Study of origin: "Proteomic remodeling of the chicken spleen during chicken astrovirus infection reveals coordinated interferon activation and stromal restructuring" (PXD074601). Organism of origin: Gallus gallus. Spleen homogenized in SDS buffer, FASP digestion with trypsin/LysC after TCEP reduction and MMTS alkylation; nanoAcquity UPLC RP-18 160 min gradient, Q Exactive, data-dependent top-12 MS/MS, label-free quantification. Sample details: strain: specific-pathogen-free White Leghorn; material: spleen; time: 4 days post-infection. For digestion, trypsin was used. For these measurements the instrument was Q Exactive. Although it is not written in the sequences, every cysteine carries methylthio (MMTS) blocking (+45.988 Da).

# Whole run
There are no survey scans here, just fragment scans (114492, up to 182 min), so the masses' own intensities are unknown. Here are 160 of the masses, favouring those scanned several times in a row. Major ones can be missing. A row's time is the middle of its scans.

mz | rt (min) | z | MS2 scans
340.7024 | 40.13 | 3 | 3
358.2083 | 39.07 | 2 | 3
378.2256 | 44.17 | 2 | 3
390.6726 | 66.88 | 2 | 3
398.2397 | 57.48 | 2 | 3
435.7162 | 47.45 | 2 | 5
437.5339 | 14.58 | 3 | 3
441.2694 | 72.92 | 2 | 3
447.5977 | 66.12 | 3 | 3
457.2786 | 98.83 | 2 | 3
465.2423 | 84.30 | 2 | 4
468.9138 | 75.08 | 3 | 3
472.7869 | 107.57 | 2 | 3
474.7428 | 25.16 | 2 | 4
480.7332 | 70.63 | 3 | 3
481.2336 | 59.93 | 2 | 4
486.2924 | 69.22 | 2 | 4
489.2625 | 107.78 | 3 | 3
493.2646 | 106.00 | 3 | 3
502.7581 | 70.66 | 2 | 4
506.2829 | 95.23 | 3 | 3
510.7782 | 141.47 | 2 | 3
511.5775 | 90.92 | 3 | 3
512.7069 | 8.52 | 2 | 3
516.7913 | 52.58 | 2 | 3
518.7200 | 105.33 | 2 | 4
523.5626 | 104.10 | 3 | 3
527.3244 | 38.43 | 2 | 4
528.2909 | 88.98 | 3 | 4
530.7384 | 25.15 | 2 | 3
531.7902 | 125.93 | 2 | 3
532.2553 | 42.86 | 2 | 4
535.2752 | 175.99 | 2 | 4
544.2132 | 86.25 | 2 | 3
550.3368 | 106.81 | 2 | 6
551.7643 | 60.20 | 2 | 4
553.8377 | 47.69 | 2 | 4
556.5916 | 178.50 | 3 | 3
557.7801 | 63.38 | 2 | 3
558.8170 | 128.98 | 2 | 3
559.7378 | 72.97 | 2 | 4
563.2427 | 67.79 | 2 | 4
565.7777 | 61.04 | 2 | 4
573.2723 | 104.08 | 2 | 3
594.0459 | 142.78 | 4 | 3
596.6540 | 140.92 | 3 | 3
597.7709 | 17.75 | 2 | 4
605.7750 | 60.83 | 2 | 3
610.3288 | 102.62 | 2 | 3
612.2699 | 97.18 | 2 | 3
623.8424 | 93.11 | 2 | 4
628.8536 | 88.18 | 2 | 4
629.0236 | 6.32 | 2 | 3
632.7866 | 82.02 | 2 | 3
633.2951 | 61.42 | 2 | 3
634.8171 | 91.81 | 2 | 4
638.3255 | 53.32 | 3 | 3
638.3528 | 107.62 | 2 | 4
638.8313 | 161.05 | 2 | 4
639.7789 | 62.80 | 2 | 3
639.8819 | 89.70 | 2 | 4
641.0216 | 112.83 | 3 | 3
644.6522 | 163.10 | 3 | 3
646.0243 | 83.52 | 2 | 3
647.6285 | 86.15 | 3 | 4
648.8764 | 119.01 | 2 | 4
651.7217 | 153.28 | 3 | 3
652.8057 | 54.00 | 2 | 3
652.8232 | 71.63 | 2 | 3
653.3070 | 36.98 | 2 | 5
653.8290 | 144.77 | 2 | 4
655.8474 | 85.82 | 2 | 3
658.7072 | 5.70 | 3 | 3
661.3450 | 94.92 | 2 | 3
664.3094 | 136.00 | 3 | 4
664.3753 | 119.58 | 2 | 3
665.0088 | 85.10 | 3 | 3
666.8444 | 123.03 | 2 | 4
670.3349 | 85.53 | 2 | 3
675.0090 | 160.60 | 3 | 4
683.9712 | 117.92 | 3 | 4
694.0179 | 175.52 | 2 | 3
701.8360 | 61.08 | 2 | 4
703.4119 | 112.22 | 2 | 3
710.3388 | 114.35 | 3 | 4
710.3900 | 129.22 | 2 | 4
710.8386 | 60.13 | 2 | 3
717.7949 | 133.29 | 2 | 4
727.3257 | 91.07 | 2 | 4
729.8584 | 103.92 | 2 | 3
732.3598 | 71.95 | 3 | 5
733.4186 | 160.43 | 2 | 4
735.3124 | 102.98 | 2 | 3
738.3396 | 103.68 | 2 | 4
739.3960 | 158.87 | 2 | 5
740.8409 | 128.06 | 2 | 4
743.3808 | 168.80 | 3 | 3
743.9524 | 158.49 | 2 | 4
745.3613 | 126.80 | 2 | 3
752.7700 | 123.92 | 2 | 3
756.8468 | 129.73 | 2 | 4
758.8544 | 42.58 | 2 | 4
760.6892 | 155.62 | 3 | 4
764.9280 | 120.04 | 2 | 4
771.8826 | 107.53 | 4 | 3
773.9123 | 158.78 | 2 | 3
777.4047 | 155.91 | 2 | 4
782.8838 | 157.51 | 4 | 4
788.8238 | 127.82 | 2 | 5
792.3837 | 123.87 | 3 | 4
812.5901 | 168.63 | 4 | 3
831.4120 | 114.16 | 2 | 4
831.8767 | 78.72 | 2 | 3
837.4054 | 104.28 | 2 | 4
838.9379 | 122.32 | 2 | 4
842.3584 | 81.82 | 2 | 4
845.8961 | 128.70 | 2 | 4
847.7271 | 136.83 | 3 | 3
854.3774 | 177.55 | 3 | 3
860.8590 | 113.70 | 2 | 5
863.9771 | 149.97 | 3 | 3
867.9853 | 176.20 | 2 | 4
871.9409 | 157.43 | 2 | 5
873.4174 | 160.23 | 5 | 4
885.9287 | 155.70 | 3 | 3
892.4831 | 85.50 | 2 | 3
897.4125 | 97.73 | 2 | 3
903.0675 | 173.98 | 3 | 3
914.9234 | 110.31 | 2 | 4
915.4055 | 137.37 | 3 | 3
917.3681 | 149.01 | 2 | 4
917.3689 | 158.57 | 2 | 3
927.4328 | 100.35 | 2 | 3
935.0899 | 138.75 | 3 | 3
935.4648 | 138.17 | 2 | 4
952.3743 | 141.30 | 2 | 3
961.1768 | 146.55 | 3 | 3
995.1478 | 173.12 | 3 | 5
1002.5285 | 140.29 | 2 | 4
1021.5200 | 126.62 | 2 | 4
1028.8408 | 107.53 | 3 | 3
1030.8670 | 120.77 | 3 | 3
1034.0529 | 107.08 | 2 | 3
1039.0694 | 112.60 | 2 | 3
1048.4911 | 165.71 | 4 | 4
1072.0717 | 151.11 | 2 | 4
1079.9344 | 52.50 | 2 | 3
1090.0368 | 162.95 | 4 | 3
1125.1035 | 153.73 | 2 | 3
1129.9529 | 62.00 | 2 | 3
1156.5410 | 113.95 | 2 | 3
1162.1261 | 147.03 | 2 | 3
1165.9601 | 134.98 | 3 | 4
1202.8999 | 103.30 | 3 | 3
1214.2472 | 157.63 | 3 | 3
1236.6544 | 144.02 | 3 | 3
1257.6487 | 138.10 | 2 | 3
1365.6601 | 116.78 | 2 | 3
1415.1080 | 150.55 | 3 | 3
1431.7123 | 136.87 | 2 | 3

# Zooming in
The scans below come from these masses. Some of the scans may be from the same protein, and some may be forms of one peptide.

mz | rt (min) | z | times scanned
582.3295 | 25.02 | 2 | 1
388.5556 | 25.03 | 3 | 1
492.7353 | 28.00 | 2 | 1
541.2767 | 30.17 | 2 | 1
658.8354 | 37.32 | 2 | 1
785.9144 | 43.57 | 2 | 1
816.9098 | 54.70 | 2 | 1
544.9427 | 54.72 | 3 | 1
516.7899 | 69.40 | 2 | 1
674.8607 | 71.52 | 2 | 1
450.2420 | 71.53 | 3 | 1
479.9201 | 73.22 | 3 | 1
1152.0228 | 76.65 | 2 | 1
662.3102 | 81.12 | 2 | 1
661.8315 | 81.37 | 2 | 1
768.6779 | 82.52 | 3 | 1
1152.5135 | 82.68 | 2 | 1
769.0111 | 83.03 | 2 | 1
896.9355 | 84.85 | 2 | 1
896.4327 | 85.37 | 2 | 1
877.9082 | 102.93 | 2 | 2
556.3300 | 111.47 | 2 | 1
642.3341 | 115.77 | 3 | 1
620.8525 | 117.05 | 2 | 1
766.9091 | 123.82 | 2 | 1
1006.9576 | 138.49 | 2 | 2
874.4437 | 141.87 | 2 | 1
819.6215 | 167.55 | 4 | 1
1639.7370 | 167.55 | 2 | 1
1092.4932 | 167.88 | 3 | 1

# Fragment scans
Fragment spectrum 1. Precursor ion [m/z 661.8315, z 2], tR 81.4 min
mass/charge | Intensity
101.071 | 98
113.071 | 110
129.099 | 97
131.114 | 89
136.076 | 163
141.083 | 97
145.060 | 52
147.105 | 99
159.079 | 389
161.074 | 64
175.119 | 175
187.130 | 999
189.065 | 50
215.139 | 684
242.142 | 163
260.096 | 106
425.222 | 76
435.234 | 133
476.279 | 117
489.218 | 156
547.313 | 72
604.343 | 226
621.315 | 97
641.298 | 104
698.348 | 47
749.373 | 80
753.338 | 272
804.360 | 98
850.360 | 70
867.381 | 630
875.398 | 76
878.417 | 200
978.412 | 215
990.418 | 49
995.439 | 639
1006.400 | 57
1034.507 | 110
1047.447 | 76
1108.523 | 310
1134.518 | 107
Assigned peaks:
mz,ion
175.119,y1 +R
476.279,y4 +STI
604.343,y6 +GA
753.338,y7 +C
867.381,y8 +N
995.439,y9 +Q
1108.523,y10 +I
215.139,b2 +TL
850.360,y8-NH3
978.412,y9-NH3
489.218,y9-H2O++
101.071,immonium Q
Top candidate: TLIQNCGASTIR (99%)
Protein: T-complex protein 1 subunit gamma (CCT3, A0A8V1AJS6)
Likely co-fragmented peptide: DASGDAYSEFMK/2 at m/z 660.77, with y3 425.222, y5 641.298, y6 804.360, y7 875.398, y8 990.418, y9 1047.447

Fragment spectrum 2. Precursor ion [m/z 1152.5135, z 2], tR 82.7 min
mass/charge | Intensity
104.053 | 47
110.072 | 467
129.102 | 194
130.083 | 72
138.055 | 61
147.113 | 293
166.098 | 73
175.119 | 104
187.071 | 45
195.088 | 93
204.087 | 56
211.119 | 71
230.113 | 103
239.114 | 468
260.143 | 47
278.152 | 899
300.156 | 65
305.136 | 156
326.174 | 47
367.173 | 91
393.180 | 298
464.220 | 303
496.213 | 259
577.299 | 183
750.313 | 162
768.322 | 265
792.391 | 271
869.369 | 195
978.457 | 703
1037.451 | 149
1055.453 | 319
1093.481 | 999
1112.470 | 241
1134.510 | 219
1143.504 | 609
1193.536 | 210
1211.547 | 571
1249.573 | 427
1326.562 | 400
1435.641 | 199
Assigned peaks:
mz,ion
147.113,y1 +K
278.152,y2 +M
393.180,y3 +D
464.220,y4 +A
577.299,y5 +L
792.391,y8 +SGA
978.457,y10 +GE
1093.481,y11 +N[Deamidated]
1249.573,y13 +GV
1435.641,y14 +W
239.114,b2 +HT
367.173,b3 +Q
496.213,b4 +E
768.322,b7 +GSQ
869.369,b8 +T
1055.453,b9 +W
1112.470,b10 +G
1211.547,b11 +V
1326.562,b12 +N[Deamidated]
129.102,y1-H2O
260.143,y2-H2O
750.313,b7-H2O
1037.451,b9-H2O
1193.536,b11-H2O
211.119,a2
1143.504,parent-H2O++
187.071,EG internal
230.113,TQ internal
300.156,LAD internal
104.053,immonium M
110.072,immonium H
Top candidate: HTQEGSQTWGVN[Deamidated]GESGALADMK (99%)
Protein: T-complex protein 1 subunit gamma (CCT3, A0A8V1AJS6)

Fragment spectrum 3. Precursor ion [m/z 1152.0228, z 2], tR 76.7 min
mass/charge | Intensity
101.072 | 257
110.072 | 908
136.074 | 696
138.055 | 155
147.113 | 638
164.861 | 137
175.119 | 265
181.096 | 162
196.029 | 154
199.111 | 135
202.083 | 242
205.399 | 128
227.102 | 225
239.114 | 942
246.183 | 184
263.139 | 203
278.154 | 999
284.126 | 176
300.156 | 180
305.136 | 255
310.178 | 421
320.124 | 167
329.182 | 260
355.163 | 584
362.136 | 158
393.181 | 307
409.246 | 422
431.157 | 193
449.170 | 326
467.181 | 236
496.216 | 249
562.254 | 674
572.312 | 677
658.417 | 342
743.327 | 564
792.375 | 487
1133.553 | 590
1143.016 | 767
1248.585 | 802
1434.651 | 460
Against scan 2, the neutral mass is about 0.98 Da lighter. The peaks in common include scan 2's b2, b4, y1, y2 and y3. Shifted by that mass: scan 2's y13 to 1248.585.
Assigned peaks:
mz,ion
147.113,y1 +K
278.154,y2 +M
393.181,y3 +D
1248.585,y13
239.114,b2 +HT
496.216,b4 +QE
1143.016,parent-H2O++
300.156,LAD internal
329.182,SGAL internal
101.072,immonium Q
110.072,immonium H
Top candidate: HTQEGSQTWGVNGESGALADMK (90%)
Protein: T-complex protein 1 subunit gamma (CCT3, A0A8V1AJS6)

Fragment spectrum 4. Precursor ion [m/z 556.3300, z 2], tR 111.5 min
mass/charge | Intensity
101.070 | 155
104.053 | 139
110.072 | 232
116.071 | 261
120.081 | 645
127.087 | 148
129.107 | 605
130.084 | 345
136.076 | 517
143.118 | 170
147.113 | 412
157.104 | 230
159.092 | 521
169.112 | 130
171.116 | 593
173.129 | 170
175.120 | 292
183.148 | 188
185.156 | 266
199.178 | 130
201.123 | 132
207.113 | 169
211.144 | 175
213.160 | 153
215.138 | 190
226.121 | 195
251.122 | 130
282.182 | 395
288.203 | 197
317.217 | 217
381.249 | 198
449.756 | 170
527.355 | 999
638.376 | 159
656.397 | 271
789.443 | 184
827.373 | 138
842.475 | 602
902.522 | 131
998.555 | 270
Assigned peaks:
mz,ion
147.113,y1 +K
317.217,y3 +AV
527.355,y5 +PL
656.397,y6 +E
842.475,y7 +W
130.084,y1-NH3
143.118,a2
183.148,PL-CO internal
211.144,PL internal
282.182,PLA internal
381.249,PLAV internal
159.092,immonium W
Top candidate: LGVWEPLAVK (99%)
Protein: T-complex protein 1 subunit gamma (CCT3, A0A8V1AJS6)

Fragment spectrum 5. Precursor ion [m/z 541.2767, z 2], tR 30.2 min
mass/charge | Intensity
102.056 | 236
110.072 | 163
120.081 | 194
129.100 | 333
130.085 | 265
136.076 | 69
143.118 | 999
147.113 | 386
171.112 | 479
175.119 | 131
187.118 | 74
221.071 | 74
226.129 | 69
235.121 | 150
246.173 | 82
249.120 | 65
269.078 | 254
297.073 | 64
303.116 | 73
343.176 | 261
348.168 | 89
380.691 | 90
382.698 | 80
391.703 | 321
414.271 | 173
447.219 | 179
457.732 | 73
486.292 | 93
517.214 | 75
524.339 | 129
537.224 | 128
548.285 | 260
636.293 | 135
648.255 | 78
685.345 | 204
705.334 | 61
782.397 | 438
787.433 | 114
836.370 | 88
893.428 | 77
Assigned peaks:
mz,ion
147.113,y1 +K
548.285,y5
685.345,y6 +H
343.176,y6++
782.397,y7 +P
391.703,y7++
171.112,b2 +GI
705.334,b7
836.370,b8 +M
130.085,y1-NH3
893.428,y8-H2O
447.219,y8-H2O++
143.118,a2
235.121,PH internal
537.224,PHGNM internal
636.293,PHGNMV internal
102.056,immonium E
110.072,immonium H
Top candidate: GIEPHGNMVK (99%)
Protein: Filamin B (FLNB, A0A1D5NYG3)

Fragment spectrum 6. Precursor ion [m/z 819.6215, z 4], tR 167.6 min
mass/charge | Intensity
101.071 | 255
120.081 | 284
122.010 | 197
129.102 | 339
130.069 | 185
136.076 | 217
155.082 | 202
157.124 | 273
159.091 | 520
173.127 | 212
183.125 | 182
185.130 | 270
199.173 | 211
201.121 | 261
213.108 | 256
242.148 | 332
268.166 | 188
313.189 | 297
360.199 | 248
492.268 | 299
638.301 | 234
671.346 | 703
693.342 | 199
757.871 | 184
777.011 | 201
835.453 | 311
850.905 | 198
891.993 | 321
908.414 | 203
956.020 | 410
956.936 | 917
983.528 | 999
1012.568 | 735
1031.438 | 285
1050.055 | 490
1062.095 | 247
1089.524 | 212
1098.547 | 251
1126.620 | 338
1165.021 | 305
Assigned peaks:
mz,ion
360.199,y3 +NAR
671.346,y6 +PVD
983.528,y9 +PSK
492.268,y9++
1098.547,y10 +D
693.342,y12++ +TW
757.871,y13++ +E
850.905,y14++ +W
908.414,y15++ +D
956.936,y16++ +P
638.301,y16+++
1031.438,y17++ +C
1165.021,y20++ +PGL
777.011,y20+++
185.130,b2 +AL
242.148,b3 +G
313.189,b4 +A
155.082,PG internal
268.166,PGL internal
159.091,immonium W
Top candidate: ALGALVDSCAPGLCPDWETWDPSKPVDNAR (90%)
Protein: Filamin B (FLNB, A0A1D5NYG3)

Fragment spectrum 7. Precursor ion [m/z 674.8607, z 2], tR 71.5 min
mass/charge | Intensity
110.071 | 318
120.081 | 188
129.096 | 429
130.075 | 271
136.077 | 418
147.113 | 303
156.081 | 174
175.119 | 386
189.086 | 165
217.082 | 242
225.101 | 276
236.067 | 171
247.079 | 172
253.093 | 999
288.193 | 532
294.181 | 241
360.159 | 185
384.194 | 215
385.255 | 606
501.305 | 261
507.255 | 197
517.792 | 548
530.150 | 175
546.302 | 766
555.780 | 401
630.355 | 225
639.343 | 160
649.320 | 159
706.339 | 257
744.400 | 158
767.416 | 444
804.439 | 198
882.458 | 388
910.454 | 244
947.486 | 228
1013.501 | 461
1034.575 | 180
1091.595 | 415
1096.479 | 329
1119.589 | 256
Assigned peaks:
mz,ion
175.119,y1 +R
630.355,y6
767.416,y7 +H
1034.575,y10 +PGL
517.792,y10++
1091.595,y11 +G
546.302,y11++
639.343,y12++ +W
110.071,immonium H
Top candidate: AWGPGLHEGIVGR (99%)
Protein: Filamin B (FLNB, A0A1D5NYG3)
Likely co-fragmented peptide: DHCGALGPEEFK/2 at m/z 674.79, with y1 147.113, b2 253.093, y2 294.181, b5 530.150, y5 649.320, y6 706.339, y9 947.486, y10 1096.479

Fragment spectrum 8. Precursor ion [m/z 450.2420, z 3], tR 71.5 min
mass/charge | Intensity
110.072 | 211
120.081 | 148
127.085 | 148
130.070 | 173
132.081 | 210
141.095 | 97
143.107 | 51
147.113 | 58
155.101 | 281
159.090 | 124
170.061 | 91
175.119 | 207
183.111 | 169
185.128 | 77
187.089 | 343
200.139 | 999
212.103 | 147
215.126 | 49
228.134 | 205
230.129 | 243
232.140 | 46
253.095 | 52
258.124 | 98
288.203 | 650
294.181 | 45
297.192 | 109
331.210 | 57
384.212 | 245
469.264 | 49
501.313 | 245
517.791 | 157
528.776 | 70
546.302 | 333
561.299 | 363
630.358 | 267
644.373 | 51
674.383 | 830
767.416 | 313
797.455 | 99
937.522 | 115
Same neutral mass as scan 7, at another charge and at about the same time. Shared peaks include scan 7's y1, y6, y7, y10++ and y11++.
Assigned peaks:
mz,ion
175.119,y1 +R
232.140,y2 +G
331.210,y3 +V
501.313,y5 +GI
630.358,y6 +E
767.416,y7 +H
384.212,y7++
937.522,y9 +GL
469.264,y9++
517.791,y10++ +P
546.302,y11++ +G
258.124,b2 +AW
230.129,a2
212.103,GPG internal
110.072,immonium H
159.090,immonium W
Top candidate: AWGPGLHEGIVGR (99%)
Protein: Filamin B (FLNB, A0A1D5NYG3)

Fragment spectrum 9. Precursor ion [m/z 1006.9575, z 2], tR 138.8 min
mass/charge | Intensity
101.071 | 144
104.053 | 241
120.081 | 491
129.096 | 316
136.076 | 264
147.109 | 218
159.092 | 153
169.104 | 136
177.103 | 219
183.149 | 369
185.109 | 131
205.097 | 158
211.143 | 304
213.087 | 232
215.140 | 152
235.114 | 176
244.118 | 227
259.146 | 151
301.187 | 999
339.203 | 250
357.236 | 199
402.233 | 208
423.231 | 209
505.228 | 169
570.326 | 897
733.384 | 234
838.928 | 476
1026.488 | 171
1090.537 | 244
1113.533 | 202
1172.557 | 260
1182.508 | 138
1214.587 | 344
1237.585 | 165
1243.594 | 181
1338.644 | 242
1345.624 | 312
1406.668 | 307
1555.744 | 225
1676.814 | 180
Assigned peaks:
mz,ion
301.187,y3 +PGK
402.233,y4 +T
570.326,y6 +PA
733.384,y7 +Y
1172.557,y10 +FEY
1243.594,y11 +A
1406.668,y12 +Y
205.097,b2 +GF
177.103,a2
104.053,immonium M
120.081,immonium F
136.076,immonium Y
Top candidate: GFMDGVYAFEYYPATPGK (90%)
Protein: Filamin B (FLNB, A0A1D5NYG3)

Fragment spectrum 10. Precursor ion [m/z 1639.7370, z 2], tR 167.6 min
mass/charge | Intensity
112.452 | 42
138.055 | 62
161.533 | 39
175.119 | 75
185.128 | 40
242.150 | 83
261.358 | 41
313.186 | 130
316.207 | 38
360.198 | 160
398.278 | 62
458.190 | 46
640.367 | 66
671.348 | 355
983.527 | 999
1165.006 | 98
Assigned peaks:
mz,ion
175.119,y1 +R
360.198,y3 +NA
671.348,y6 +PVD
983.527,y9 +PSK
185.128,b2 +AL
242.150,b3 +G
313.186,b4 +A
640.367,b7 +LVD
Top candidate: ALGALVDSCAPGLCPDWETWDPSKPVDNAR at M+3 (90%)
Protein: Filamin B (FLNB, A0A1D5NYG3)

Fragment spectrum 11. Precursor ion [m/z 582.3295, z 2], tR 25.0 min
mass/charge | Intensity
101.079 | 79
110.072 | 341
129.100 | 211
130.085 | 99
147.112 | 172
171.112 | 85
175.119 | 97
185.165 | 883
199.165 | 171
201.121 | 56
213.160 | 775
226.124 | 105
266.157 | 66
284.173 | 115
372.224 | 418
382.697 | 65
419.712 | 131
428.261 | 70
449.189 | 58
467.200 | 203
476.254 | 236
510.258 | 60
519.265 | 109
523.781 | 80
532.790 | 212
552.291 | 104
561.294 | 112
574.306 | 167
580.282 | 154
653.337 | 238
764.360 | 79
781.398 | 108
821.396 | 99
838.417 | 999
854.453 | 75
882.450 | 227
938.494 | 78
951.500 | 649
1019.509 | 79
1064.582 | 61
Assigned peaks:
mz,ion
147.112,y1 +K
372.224,y3 +PQ
653.337,y6 +GSH
781.398,y7 +Q
838.417,y8 +G
419.712,y8++
951.500,y9 +I
476.254,y9++
1064.582,y10 +L
213.160,b2 +VL
130.085,y1-NH3
821.396,y8-NH3
185.165,a2
171.112,IG internal
110.072,immonium H
Top candidate: VLIGQGSHPQK (99%)
Protein: Filamin B (FLNB, A0A1D5NYG3)

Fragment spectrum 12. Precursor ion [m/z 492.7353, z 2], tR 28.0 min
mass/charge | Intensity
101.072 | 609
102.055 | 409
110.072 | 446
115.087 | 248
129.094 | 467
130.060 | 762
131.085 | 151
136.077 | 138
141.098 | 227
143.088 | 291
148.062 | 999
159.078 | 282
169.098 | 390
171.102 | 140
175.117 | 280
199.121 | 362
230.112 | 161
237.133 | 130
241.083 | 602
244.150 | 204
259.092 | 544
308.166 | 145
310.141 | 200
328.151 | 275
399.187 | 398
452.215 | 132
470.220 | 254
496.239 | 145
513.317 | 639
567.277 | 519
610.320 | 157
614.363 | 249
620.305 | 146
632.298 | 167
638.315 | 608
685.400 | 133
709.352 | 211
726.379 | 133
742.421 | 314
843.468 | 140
Assigned peaks:
mz,ion
148.062,y1 +E
169.098,b2 +AP
567.277,b6
638.315,b7 +A
709.352,b8 +A
259.092,y2-NH3
620.305,b7-H2O
610.320,a7
310.141,PTE-H2O internal
328.151,PTE internal
399.187,APTE internal
496.239,PAPTE internal
101.072,immonium Q
102.055,immonium E
Top candidate: APAPTEAAQE (99%)
Protein: T-complex protein 1 subunit gamma (CCT3, A0A8V1AJS6)

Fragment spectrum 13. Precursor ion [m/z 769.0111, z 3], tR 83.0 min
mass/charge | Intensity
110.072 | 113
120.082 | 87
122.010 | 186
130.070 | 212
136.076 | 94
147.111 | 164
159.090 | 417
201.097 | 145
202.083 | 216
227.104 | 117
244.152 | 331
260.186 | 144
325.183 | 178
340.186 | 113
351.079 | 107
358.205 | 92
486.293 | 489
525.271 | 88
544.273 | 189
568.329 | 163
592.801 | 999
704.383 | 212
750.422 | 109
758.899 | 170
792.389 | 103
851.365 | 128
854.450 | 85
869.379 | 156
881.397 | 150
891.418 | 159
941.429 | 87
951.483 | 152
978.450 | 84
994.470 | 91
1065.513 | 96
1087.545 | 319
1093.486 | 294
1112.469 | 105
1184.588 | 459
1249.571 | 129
Assigned peaks:
mz,ion
147.111,y1 +K
792.389,y8
978.450,y10 +GE
1093.486,y11 +N[Deamidated]
1249.571,y13 +GV
869.379,b8
1112.469,b10 +WG
851.365,b8-H2O
110.072,immonium H
159.090,immonium W
Top candidate: HTQEGSQTWGVN[Deamidated]GESGALADMK at M+1 (75%)
Protein: T-complex protein 1 subunit gamma (CCT3, A0A8V1AJS6), if the peptide is right

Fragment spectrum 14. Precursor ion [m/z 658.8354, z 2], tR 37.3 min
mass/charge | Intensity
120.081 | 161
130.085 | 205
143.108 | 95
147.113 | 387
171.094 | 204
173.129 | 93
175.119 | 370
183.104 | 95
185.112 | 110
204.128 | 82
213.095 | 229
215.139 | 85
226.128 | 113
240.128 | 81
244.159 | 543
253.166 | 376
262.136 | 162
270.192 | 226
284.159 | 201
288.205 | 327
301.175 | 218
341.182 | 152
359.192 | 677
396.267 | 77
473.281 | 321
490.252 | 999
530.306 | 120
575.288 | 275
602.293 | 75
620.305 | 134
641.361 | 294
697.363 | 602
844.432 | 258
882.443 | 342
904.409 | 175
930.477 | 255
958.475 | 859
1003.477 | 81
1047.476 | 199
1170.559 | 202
Assigned peaks:
mz,ion
147.113,y1 +K
359.192,y3 +PD
620.305,y5 +FN
1047.476,y10
602.293,y11++ +R
270.192,b2 +IR
697.363,b7
844.432,b8 +F
958.475,b9 +N
1170.559,b11 +PD
130.085,y1-NH3
341.182,y3-H2O
253.166,b2-NH3
930.477,a9
120.081,immonium F
Top candidate: IRPASGDFNPDK (99%)
Protein: Filamin B (FLNB, A0A1D5NYG3)

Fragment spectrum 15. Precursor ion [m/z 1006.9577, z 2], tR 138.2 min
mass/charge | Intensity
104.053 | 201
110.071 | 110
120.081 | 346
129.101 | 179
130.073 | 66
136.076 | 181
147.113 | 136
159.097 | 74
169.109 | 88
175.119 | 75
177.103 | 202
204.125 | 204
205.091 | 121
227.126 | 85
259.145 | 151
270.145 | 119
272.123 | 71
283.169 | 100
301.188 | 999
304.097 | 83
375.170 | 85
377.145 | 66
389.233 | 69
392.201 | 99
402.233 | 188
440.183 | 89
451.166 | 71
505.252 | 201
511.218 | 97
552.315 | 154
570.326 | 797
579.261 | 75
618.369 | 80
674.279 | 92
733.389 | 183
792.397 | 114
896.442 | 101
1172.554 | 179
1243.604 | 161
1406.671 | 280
Same precursor as scan 9. Recurring here: that scan's y3, y4, y6, y7, y10, y11 and y12.
Assigned peaks:
mz,ion
147.113,y1 +K
301.188,y3 +PG
402.233,y4 +T
570.326,y6 +PA
733.389,y7 +Y
1172.554,y10 +FEY
1243.604,y11 +A
1406.671,y12 +Y
451.166,b4
129.101,y1-H2O
552.315,y6-H2O
177.103,a2
270.145,PAT internal
272.123,DGV internal
304.097,MDG internal
440.183,FEY internal
511.218,YAFE internal
104.053,immonium M
120.081,immonium F
136.076,immonium Y
Top candidate: GFMDGVYAFEYYPATPGK (99%)
Protein: Filamin B (FLNB, A0A1D5NYG3)

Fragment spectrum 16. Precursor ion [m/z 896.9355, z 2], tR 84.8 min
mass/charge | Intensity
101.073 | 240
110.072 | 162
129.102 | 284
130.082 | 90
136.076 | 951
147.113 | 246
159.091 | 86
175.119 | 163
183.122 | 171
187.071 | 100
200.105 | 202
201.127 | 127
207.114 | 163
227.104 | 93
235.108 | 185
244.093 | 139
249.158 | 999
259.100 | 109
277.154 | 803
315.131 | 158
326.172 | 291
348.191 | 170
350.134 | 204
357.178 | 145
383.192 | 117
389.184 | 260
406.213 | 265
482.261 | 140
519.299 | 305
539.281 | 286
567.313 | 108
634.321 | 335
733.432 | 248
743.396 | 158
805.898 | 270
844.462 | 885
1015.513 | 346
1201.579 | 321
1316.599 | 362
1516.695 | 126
Assigned peaks:
mz,ion
147.113,y1 +K
406.213,y3 +QM
519.299,y4 +I
634.321,y5 +D
844.462,y7 +PI
1015.513,y9 +GN
1201.579,y11 +GE
1316.599,y12 +D
277.154,b2 +IY
348.191,b3 +A
129.102,y1-H2O
389.184,y3-NH3
249.158,a2
187.071,GE internal
200.105,AQ internal
207.114,YA-CO internal
235.108,YA internal
244.093,QD internal
315.131,AQD internal
326.172,PID internal
357.178,DIQ internal
567.313,PIDIQ internal
136.076,immonium Y
Top candidate: IYAQDGEGNPIDIQMK at M+1 (98%)
Protein: Filamin B (FLNB, A0A1D5NYG3)

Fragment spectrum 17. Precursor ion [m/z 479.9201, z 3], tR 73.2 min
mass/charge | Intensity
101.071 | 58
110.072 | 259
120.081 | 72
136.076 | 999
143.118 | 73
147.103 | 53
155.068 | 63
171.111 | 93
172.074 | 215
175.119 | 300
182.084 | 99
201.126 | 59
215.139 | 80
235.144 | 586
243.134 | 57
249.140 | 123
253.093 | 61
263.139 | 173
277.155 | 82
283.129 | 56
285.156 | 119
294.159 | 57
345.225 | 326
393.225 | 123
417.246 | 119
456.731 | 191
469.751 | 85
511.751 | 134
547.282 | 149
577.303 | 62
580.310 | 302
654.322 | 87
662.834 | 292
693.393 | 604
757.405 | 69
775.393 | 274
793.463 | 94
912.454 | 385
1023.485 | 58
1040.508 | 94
Assigned peaks:
mz,ion
175.119,y1 +R
345.225,y3 +GL
547.282,y5 +SD
775.393,y7 +DL
912.454,y8 +H
456.731,y8++
1040.508,y9 +Q
577.303,y10++ +L
662.834,y12++ +GN
171.111,b2 +IG
285.156,b3 +N
1023.485,y9-NH3
511.751,y9-H2O++
654.322,y12-NH3++
143.118,a2
253.093,HD internal
101.071,immonium Q
110.072,immonium H
Top candidate: IGNLQHDLSDGLR (99%)
Protein: Filamin B (FLNB, A0A1D5NYG3)

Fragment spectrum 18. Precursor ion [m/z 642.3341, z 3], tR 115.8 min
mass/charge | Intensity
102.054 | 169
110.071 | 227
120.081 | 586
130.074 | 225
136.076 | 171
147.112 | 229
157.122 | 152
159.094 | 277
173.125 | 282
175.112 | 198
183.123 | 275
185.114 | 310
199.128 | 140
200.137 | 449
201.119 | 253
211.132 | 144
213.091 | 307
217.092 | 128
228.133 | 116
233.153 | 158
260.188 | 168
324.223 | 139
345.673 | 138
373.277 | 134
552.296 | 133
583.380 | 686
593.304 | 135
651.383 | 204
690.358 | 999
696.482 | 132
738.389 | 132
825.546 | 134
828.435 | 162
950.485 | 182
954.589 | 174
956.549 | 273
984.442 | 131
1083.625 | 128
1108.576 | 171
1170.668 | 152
Assigned peaks:
mz,ion
593.304,y5
690.358,y6 +P
651.383,b6
110.071,immonium H
120.081,immonium F
159.094,immonium W
Top candidate: HTISIVWGGANVPSSPFR (50%); else FINRPEAFPDYSDILK (15%)
Protein: Filamin B (FLNB, A0A1D5NYG3), if the peptide is right

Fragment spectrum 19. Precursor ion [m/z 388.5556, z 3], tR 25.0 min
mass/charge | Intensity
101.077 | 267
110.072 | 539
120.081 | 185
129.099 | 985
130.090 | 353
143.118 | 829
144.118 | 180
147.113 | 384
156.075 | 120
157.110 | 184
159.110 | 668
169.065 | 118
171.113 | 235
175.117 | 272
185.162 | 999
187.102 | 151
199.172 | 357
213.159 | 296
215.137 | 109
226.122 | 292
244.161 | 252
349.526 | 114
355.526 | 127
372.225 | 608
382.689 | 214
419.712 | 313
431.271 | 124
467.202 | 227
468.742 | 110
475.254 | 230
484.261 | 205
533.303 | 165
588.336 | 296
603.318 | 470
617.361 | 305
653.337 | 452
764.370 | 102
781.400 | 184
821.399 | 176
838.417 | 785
The same neutral mass as scan 11, at another charge and at about the same time. The peaks in common include scan 11's b2, y1, y3, y6, y7, y8 and y8++.
Assigned peaks:
mz,ion
147.113,y1 +K
372.225,y3 +PQ
653.337,y6 +GSH
781.400,y7 +Q
838.417,y8 +G
419.712,y8++
213.159,b2 +VL
764.370,y7-NH3
382.689,y7-NH3++
185.162,a2
110.072,immonium H
Top candidate: VLIGQGSHPQK (99%)
Protein: Filamin B (FLNB, A0A1D5NYG3)

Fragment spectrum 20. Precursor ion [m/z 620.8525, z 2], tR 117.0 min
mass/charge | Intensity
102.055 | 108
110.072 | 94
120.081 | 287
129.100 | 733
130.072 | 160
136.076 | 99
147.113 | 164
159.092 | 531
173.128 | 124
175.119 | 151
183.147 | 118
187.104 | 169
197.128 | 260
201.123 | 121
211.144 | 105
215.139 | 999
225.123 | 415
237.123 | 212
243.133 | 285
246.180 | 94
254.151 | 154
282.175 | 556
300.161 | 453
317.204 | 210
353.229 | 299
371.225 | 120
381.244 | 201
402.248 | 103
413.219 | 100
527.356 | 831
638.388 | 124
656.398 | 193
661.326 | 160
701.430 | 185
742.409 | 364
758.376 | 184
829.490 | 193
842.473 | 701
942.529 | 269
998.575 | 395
Relative to scan 4, this peptide measures about 129.04 Da heavier. Recurring here: that scan's y1, y5, y6 and y7.
Assigned peaks:
mz,ion
147.113,y1 +K
246.180,y2 +V
527.356,y5 +PLA
656.398,y6 +E
842.473,y7 +W
998.575,y9 +GV
243.133,b2 +EL
300.161,b3 +G
638.388,y6-H2O
225.123,b2-H2O
102.055,a1
215.139,a2
211.144,PL internal
159.092,immonium W
Top candidate: ELGVWEPLAVK (99%)
Protein: T-complex protein 1 subunit gamma (CCT3, A0A8V1AJS6)

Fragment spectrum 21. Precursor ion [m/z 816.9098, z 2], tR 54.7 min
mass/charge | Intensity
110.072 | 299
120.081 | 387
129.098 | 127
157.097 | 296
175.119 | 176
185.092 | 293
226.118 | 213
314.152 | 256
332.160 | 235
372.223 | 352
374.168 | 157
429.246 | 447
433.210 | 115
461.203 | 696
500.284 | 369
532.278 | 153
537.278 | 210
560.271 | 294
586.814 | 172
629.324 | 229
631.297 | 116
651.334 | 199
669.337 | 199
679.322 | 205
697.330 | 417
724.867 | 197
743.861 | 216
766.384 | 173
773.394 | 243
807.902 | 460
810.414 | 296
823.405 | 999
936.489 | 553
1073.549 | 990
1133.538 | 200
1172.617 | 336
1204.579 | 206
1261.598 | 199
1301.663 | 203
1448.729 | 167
Assigned peaks:
mz,ion
372.223,y3 +PQK
429.246,y4 +G
500.284,y5 +A
629.324,y6 +E
766.384,y7 +H
823.405,y8 +G
936.489,y9 +I
1073.549,y10 +H
537.278,y10++
1172.617,y11 +V
586.814,y11++
1301.663,y12 +E
651.334,y12++
1448.729,y13 +F
724.867,y13++
773.394,y14++ +P
185.092,b2 +SP
332.160,b3 +F
461.203,b4 +E
560.271,b5 +V
697.330,b6 +H
810.414,b7 +I
1133.538,b10 +GHE
1204.579,b11 +A
1261.598,b12 +G
631.297,b12++
743.861,b14++ +PQ
314.152,b3-H2O
679.322,b6-H2O
157.097,a2
433.210,a4
532.278,a5
669.337,a6
807.902,parent-H2O++
226.118,PQ internal
374.168,PFE internal
110.072,immonium H
120.081,immonium F
Top candidate: SPFEVHIGHEAGPQK (99%)
Protein: Filamin B (FLNB, A0A1D5NYG3)

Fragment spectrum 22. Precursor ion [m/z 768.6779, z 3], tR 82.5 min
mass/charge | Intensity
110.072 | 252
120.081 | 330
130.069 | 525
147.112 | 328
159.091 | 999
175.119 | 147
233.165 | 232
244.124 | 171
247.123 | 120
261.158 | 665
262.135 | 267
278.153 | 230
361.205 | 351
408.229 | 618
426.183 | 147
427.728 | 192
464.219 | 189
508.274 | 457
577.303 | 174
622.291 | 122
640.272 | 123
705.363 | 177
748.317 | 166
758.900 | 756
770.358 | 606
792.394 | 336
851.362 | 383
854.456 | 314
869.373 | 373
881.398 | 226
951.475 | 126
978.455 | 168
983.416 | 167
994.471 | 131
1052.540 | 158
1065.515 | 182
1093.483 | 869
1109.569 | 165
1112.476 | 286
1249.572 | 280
Same neutral mass as scan 2, at another charge and at about the same time. Shared peaks include that scan's y1, y2, y4, y5, y8, y10, y11 and y13.
Assigned peaks:
mz,ion
147.112,y1 +K
278.153,y2 +M
464.219,y4 +AD
577.303,y5 +L
705.363,y7 +GA
792.394,y8 +S
978.455,y10 +GE
1093.483,y11 +N[Deamidated]
1249.572,y13 +GV
640.272,b6
869.373,b8 +QT
1112.476,b10 +WG
851.362,b8-H2O
426.183,b8-H2O++
748.317,b14-NH3++
110.072,immonium H
159.091,immonium W
Top candidate: HTQEGSQTWGVN[Deamidated]GESGALADMK (99%)
Protein: T-complex protein 1 subunit gamma (CCT3, A0A8V1AJS6)

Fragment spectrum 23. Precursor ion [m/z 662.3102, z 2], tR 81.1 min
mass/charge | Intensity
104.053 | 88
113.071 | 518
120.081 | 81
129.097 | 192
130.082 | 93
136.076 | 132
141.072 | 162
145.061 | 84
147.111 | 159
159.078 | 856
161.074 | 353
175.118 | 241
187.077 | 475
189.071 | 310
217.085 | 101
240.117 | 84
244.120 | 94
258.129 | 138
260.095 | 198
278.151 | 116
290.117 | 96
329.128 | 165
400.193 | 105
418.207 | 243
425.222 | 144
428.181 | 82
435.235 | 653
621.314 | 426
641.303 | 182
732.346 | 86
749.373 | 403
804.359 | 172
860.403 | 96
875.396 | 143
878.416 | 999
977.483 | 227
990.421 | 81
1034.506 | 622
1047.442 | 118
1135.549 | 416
Assigned peaks:
mz,ion
175.118,y1 +R
435.235,y3 +PY
621.314,y4 +W
749.373,y5 +Q
878.416,y6 +E
977.483,y7 +V
1034.506,y8 +G
1135.549,y9 +T
189.071,b2 +GM
290.117,b3 +T
418.207,y3-NH3
732.346,y5-NH3
860.403,y6-H2O
329.128,b4-H2O
161.074,a2
104.053,immonium M
136.076,immonium Y
Top candidate: GMTGVEQWPYR (99%)
Protein: T-complex protein 1 subunit gamma (CCT3, A0A8V1AJS6)
Likely co-fragmented peptide: DASGDAYSEFMK/2 at m/z 660.77, with y1 147.111, y2 278.151, y3 425.222, y6 804.359, y7 875.396, y8 990.421, y9 1047.442

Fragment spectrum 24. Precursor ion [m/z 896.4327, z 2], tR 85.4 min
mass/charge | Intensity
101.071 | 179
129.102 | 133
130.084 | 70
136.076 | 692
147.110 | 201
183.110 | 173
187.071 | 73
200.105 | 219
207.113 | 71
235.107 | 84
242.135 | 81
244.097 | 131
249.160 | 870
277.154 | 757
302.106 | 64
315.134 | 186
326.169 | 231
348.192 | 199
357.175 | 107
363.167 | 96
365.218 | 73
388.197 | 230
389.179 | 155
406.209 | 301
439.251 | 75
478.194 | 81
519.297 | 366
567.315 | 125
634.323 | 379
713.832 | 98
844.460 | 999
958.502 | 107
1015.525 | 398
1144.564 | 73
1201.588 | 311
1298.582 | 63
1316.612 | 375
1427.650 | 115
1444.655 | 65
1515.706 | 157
Assigned peaks:
mz,ion
147.110,y1 +K
406.209,y3 +QM
519.297,y4 +I
634.323,y5 +D
844.460,y7 +PI
958.502,y8 +N
1015.525,y9 +G
1144.564,y10 +E
1201.588,y11 +G
1316.612,y12 +D
1515.706,y14 +AQ
277.154,b2 +IY
348.192,b3 +A
129.102,y1-H2O
130.084,y1-NH3
1427.650,y13-NH3
713.832,y13-H2O++
249.160,a2
187.071,GE internal
207.113,YA-CO internal
235.107,YA internal
326.169,PID internal
357.175,DIQ internal
363.167,YAQ internal
439.251,PIDI internal
478.194,YAQD internal
567.315,PIDIQ internal
101.071,immonium Q
136.076,immonium Y
Top candidate: IYAQDGEGNPIDIQMK (99%)
Protein: Filamin B (FLNB, A0A1D5NYG3)

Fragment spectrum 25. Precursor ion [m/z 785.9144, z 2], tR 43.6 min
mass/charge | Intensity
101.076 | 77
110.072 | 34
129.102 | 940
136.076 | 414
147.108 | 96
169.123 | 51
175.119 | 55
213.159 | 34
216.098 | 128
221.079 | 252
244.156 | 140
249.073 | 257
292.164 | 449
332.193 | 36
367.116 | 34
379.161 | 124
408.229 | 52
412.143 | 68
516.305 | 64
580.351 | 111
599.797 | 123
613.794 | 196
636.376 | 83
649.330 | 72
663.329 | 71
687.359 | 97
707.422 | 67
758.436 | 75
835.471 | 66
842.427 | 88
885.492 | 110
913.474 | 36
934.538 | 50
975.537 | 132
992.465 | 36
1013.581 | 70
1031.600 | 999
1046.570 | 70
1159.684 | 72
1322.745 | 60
Assigned peaks:
mz,ion
636.376,y6
707.422,y7 +A
835.471,y8 +Q
934.538,y9 +V
1031.600,y10 +P
516.305,y10++
1159.684,y11 +K
580.351,y11++
1322.745,y12 +Y
249.073,b2 +CV
412.143,b3 +Y
992.465,b9
613.794,b11++ +PH
663.329,b12++ +V
129.102,y1-H2O
221.079,a2
292.164,YK internal
110.072,immonium H
136.076,immonium Y
Top candidate: CVYKPVQAGPHVVK (99%)
Protein: Filamin B (FLNB, A0A1D5NYG3)

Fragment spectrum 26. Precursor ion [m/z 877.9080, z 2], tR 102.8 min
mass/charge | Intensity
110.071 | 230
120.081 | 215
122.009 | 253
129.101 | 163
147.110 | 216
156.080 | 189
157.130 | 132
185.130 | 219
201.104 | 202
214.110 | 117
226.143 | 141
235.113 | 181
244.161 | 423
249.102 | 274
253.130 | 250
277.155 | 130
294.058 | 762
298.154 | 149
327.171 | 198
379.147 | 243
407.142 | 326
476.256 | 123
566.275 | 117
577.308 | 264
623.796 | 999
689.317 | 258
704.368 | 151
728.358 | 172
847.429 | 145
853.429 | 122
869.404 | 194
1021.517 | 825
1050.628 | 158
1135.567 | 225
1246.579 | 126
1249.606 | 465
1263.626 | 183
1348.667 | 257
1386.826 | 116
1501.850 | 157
Assigned peaks:
mz,ion
147.110,y1 +K
853.429,y7
1021.517,y9 +PA
1135.567,y10 +N
1249.606,y11 +N
1348.667,y12 +V
294.058,b3 +SGC
407.142,b4 +I
129.101,y1-H2O
379.147,a4
869.404,parent-NH3++
120.081,immonium F
Top candidate: SGCIVNNPAEFTVETK (99%)
Protein: Filamin B (FLNB, A0A1D5NYG3)

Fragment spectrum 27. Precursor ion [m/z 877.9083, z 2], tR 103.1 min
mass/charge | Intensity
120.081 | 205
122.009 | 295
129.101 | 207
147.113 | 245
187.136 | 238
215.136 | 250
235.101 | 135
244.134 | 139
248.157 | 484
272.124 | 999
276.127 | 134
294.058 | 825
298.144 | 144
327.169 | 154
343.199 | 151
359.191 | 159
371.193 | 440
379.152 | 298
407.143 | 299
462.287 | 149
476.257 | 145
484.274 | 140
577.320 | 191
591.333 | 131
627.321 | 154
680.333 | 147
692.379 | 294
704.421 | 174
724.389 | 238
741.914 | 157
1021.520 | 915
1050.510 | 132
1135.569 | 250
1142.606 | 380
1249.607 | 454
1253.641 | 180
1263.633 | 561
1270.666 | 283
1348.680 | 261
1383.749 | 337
The same precursor as scan 26 and at about the same time. The peaks in common include that scan's b3, b4, y1, y9, y10, y11 and y12.
Assigned peaks:
mz,ion
147.113,y1 +K
577.320,y5
724.389,y6 +F
1021.520,y9 +PAE
1135.569,y10 +N
1249.607,y11 +N
1348.680,y12 +V
294.058,b3 +SGC
407.143,b4 +I
129.101,y1-H2O
359.191,y3-H2O
120.081,immonium F
Top candidate: SGCIVNNPAEFTVETK (99%)
Protein: Filamin B (FLNB, A0A1D5NYG3)

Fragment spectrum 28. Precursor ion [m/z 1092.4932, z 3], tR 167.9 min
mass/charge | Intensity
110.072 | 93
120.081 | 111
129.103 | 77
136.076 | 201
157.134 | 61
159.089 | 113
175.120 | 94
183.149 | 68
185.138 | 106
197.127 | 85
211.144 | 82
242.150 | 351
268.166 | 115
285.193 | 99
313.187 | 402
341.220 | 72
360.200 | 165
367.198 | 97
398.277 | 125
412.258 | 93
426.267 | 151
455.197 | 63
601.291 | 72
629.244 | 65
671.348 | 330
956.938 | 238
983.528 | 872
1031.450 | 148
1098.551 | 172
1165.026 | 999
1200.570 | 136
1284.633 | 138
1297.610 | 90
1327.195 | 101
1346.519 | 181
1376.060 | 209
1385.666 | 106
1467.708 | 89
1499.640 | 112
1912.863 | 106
Same neutral mass as scan 6, in a different charge state and at about the same time. Recurring here: that scan's b4, y3, y6, y9, y10, y16++, y17++ and y20++.
Assigned peaks:
mz,ion
175.120,y1 +R
360.200,y3 +NA
671.348,y6 +PVD
983.528,y9 +PSK
1098.551,y10 +D
1284.633,y11 +W
1385.666,y12 +T
1912.863,y16
956.938,y16++
1031.450,y17++ +C
1165.026,y20++ +PGL
1376.060,y24++
242.150,b3 +ALG
313.187,b4 +A
426.267,b5 +L
157.134,a2
285.193,a4
398.277,a5
197.127,PV internal
268.166,PGL internal
341.220,GALV internal
412.258,SKPV internal
629.244,PGLCPD internal
159.089,immonium W
Top candidate: ALGALVDSCAPGLCPDWETWDPSKPVDNAR (90%)
Protein: Filamin B (FLNB, A0A1D5NYG3)

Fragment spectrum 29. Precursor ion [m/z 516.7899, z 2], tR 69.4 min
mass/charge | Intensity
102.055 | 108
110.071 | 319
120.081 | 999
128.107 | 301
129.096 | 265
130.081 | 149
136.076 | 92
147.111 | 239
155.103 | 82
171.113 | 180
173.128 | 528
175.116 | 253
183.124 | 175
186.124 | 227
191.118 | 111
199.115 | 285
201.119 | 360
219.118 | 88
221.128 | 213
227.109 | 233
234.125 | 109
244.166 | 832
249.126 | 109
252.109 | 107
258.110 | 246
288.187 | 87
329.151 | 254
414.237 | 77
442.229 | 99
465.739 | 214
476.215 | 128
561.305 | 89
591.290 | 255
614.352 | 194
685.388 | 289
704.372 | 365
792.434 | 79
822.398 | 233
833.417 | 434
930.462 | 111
Assigned peaks:
mz,ion
147.111,y1 +K
244.166,y2 +P
614.352,y6
685.388,y7 +A
173.128,a2
258.110,AGE internal
102.055,immonium E
120.081,immonium F
Top candidate: VTFAGEAIPK (90%)
Protein: Filamin B (FLNB, A0A1D5NYG3)

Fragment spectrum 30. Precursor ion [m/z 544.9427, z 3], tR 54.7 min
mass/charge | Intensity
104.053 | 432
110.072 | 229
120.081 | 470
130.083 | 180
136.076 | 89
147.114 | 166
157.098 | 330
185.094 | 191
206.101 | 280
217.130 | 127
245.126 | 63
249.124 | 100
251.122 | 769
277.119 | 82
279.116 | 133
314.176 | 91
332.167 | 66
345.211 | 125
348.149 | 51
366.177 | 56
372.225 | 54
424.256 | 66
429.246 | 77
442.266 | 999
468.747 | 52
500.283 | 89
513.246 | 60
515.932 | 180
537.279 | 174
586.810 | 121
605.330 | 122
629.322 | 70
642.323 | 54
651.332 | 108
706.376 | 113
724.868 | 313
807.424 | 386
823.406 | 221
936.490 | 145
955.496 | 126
The same neutral mass as scan 21, at another charge and at about the same time. Shared peaks include scan 21's y5, y6, y8, y9, y10++, y11++, y12++ and y13++.
Assigned peaks:
mz,ion
147.114,y1 +K
372.225,y3 +PQ
429.246,y4 +G
500.283,y5 +A
629.322,y6 +E
823.406,y8 +GH
936.490,y9 +I
468.747,y9++
537.279,y10++ +H
586.810,y11++ +V
651.332,y12++ +E
724.868,y13++ +F
515.932,y14+++ +P
185.094,b2 +SP
642.323,y12-H2O++
157.098,a2
366.177,EVH internal
513.246,FEVH internal
110.072,immonium H
120.081,immonium F
Top candidate: SPFEVHIGHEAGPQK (99%)
Protein: Filamin B (FLNB, A0A1D5NYG3)

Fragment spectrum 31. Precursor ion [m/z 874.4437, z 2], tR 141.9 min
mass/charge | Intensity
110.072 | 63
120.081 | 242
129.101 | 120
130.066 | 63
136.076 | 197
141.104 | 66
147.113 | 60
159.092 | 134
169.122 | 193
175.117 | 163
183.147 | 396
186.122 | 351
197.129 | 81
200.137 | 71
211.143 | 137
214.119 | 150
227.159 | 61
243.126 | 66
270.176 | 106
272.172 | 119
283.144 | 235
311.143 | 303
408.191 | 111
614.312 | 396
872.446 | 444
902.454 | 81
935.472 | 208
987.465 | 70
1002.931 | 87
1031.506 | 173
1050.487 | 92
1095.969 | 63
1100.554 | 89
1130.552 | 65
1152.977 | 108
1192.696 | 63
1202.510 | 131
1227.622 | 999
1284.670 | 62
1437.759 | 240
Assigned peaks:
mz,ion
175.117,y1 +R
902.454,y7
1031.506,y8 +E
1130.552,y9 +V
1227.622,y10 +P
614.312,y10++
1437.759,y12 +PI
311.143,b2 +YF
408.191,b3 +P
283.144,a2
183.147,PI-CO internal
197.129,PV internal
211.143,PI internal
120.081,immonium F
136.076,immonium Y
Top candidate: YFPIPVENLEEEIR (90%)
Protein: Receptor-type tyrosine-protein phosphatase epsilon (PTPRE, A0A8V0XGV6)

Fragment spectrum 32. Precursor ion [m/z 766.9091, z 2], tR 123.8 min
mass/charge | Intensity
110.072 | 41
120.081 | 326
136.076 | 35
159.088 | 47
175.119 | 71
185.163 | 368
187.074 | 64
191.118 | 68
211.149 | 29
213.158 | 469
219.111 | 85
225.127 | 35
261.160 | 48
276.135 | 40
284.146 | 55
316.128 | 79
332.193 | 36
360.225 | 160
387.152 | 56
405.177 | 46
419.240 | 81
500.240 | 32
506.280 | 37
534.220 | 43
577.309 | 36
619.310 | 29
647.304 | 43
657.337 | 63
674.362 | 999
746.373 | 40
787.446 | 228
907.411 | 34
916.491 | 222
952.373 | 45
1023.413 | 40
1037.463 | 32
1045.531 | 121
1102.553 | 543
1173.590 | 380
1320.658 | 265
Assigned peaks:
mz,ion
175.119,y1 +R
419.240,y3 +PF
577.309,y5 +AS
674.362,y6 +P
787.446,y7 +I
916.491,y8 +E
1045.531,y9 +E
1102.553,y10 +G
1173.590,y11 +A
1320.658,y12 +F
213.158,b2 +VL
360.225,b3 +F
746.373,b7
657.337,y6-NH3
185.163,a2
191.118,FA-CO internal
219.111,FA internal
261.160,LF internal
276.135,FAG internal
387.152,AGEE internal
405.177,FAGE internal
120.081,immonium F
Top candidate: VLFAGEEIPASPFR (99%)
Protein: Filamin B (FLNB, A0A1D5NYG3)

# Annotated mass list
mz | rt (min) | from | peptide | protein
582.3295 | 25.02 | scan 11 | VLIGQGSHPQK | FLNB
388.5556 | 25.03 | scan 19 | VLIGQGSHPQK | FLNB
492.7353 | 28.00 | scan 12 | APAPTEAAQE | CCT3
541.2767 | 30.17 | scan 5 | GIEPHGNMVK | FLNB
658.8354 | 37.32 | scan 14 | IRPASGDFNPDK | FLNB
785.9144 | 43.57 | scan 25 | CVYKPVQAGPHVVK | FLNB
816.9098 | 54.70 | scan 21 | SPFEVHIGHEAGPQK | FLNB
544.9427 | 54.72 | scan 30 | SPFEVHIGHEAGPQK | FLNB
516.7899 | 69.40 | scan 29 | VTFAGEAIPK | FLNB
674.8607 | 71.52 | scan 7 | AWGPGLHEGIVGR | FLNB
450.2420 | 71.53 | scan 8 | AWGPGLHEGIVGR | FLNB
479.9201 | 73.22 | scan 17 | IGNLQHDLSDGLR | FLNB
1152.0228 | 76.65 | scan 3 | HTQEGSQTWGVNGESGALADMK | CCT3
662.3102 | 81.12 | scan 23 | GMTGVEQWPYR | CCT3
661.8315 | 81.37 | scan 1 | TLIQNCGASTIR | CCT3
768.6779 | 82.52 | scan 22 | HTQEGSQTWGVN[Deamidated]GESGALADMK | CCT3
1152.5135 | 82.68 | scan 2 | HTQEGSQTWGVN[Deamidated]GESGALADMK | CCT3
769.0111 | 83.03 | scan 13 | HTQEGSQTWGVN[Deamidated]GESGALADMK at M+1 (uncertain) | CCT3, if the peptide is right
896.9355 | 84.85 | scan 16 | IYAQDGEGNPIDIQMK at M+1 | FLNB
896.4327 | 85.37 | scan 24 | IYAQDGEGNPIDIQMK | FLNB
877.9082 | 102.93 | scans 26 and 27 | SGCIVNNPAEFTVETK | FLNB
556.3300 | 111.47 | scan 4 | LGVWEPLAVK | CCT3
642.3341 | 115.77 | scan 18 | HTISIVWGGANVPSSPFR (uncertain) | FLNB, if the peptide is right
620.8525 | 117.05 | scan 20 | ELGVWEPLAVK | CCT3
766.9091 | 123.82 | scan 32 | VLFAGEEIPASPFR | FLNB
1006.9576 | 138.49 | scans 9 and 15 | GFMDGVYAFEYYPATPGK | FLNB
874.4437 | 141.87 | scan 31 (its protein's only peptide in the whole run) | YFPIPVENLEEEIR | PTPRE (rests on one peptide)
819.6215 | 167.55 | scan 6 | ALGALVDSCAPGLCPDWETWDPSKPVDNAR | FLNB
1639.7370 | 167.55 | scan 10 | ALGALVDSCAPGLCPDWETWDPSKPVDNAR at M+3 | FLNB
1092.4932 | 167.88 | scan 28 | ALGALVDSCAPGLCPDWETWDPSKPVDNAR | FLNB

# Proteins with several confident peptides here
- Scans 1, 2, 3, 4, 12, 20, 22 and 23: 6 peptides of T-complex protein 1 subunit gamma (CCT3, A0A8V1AJS6). These scans cover residues 428-438, 450-461, 470-502 and 536-545 of its 545 residues. Scan 13 may belong here too.
- Scans 5, 6, 7, 8, 9, 10, 11, 14, 15, 16, 17, 19, 21, 24, 25, 26, 27, 28, 29, 30 and 32: 13 peptides of Filamin B (FLNB, A0A1D5NYG3). These scans cover residues 56-68, 189-218, 282-291, 435-458, 524-541, 556-570, 573-585, 655-666, 677-692, 701-716, 753-763 and 842-855 of its 2652 residues. Scan 18 may belong here too.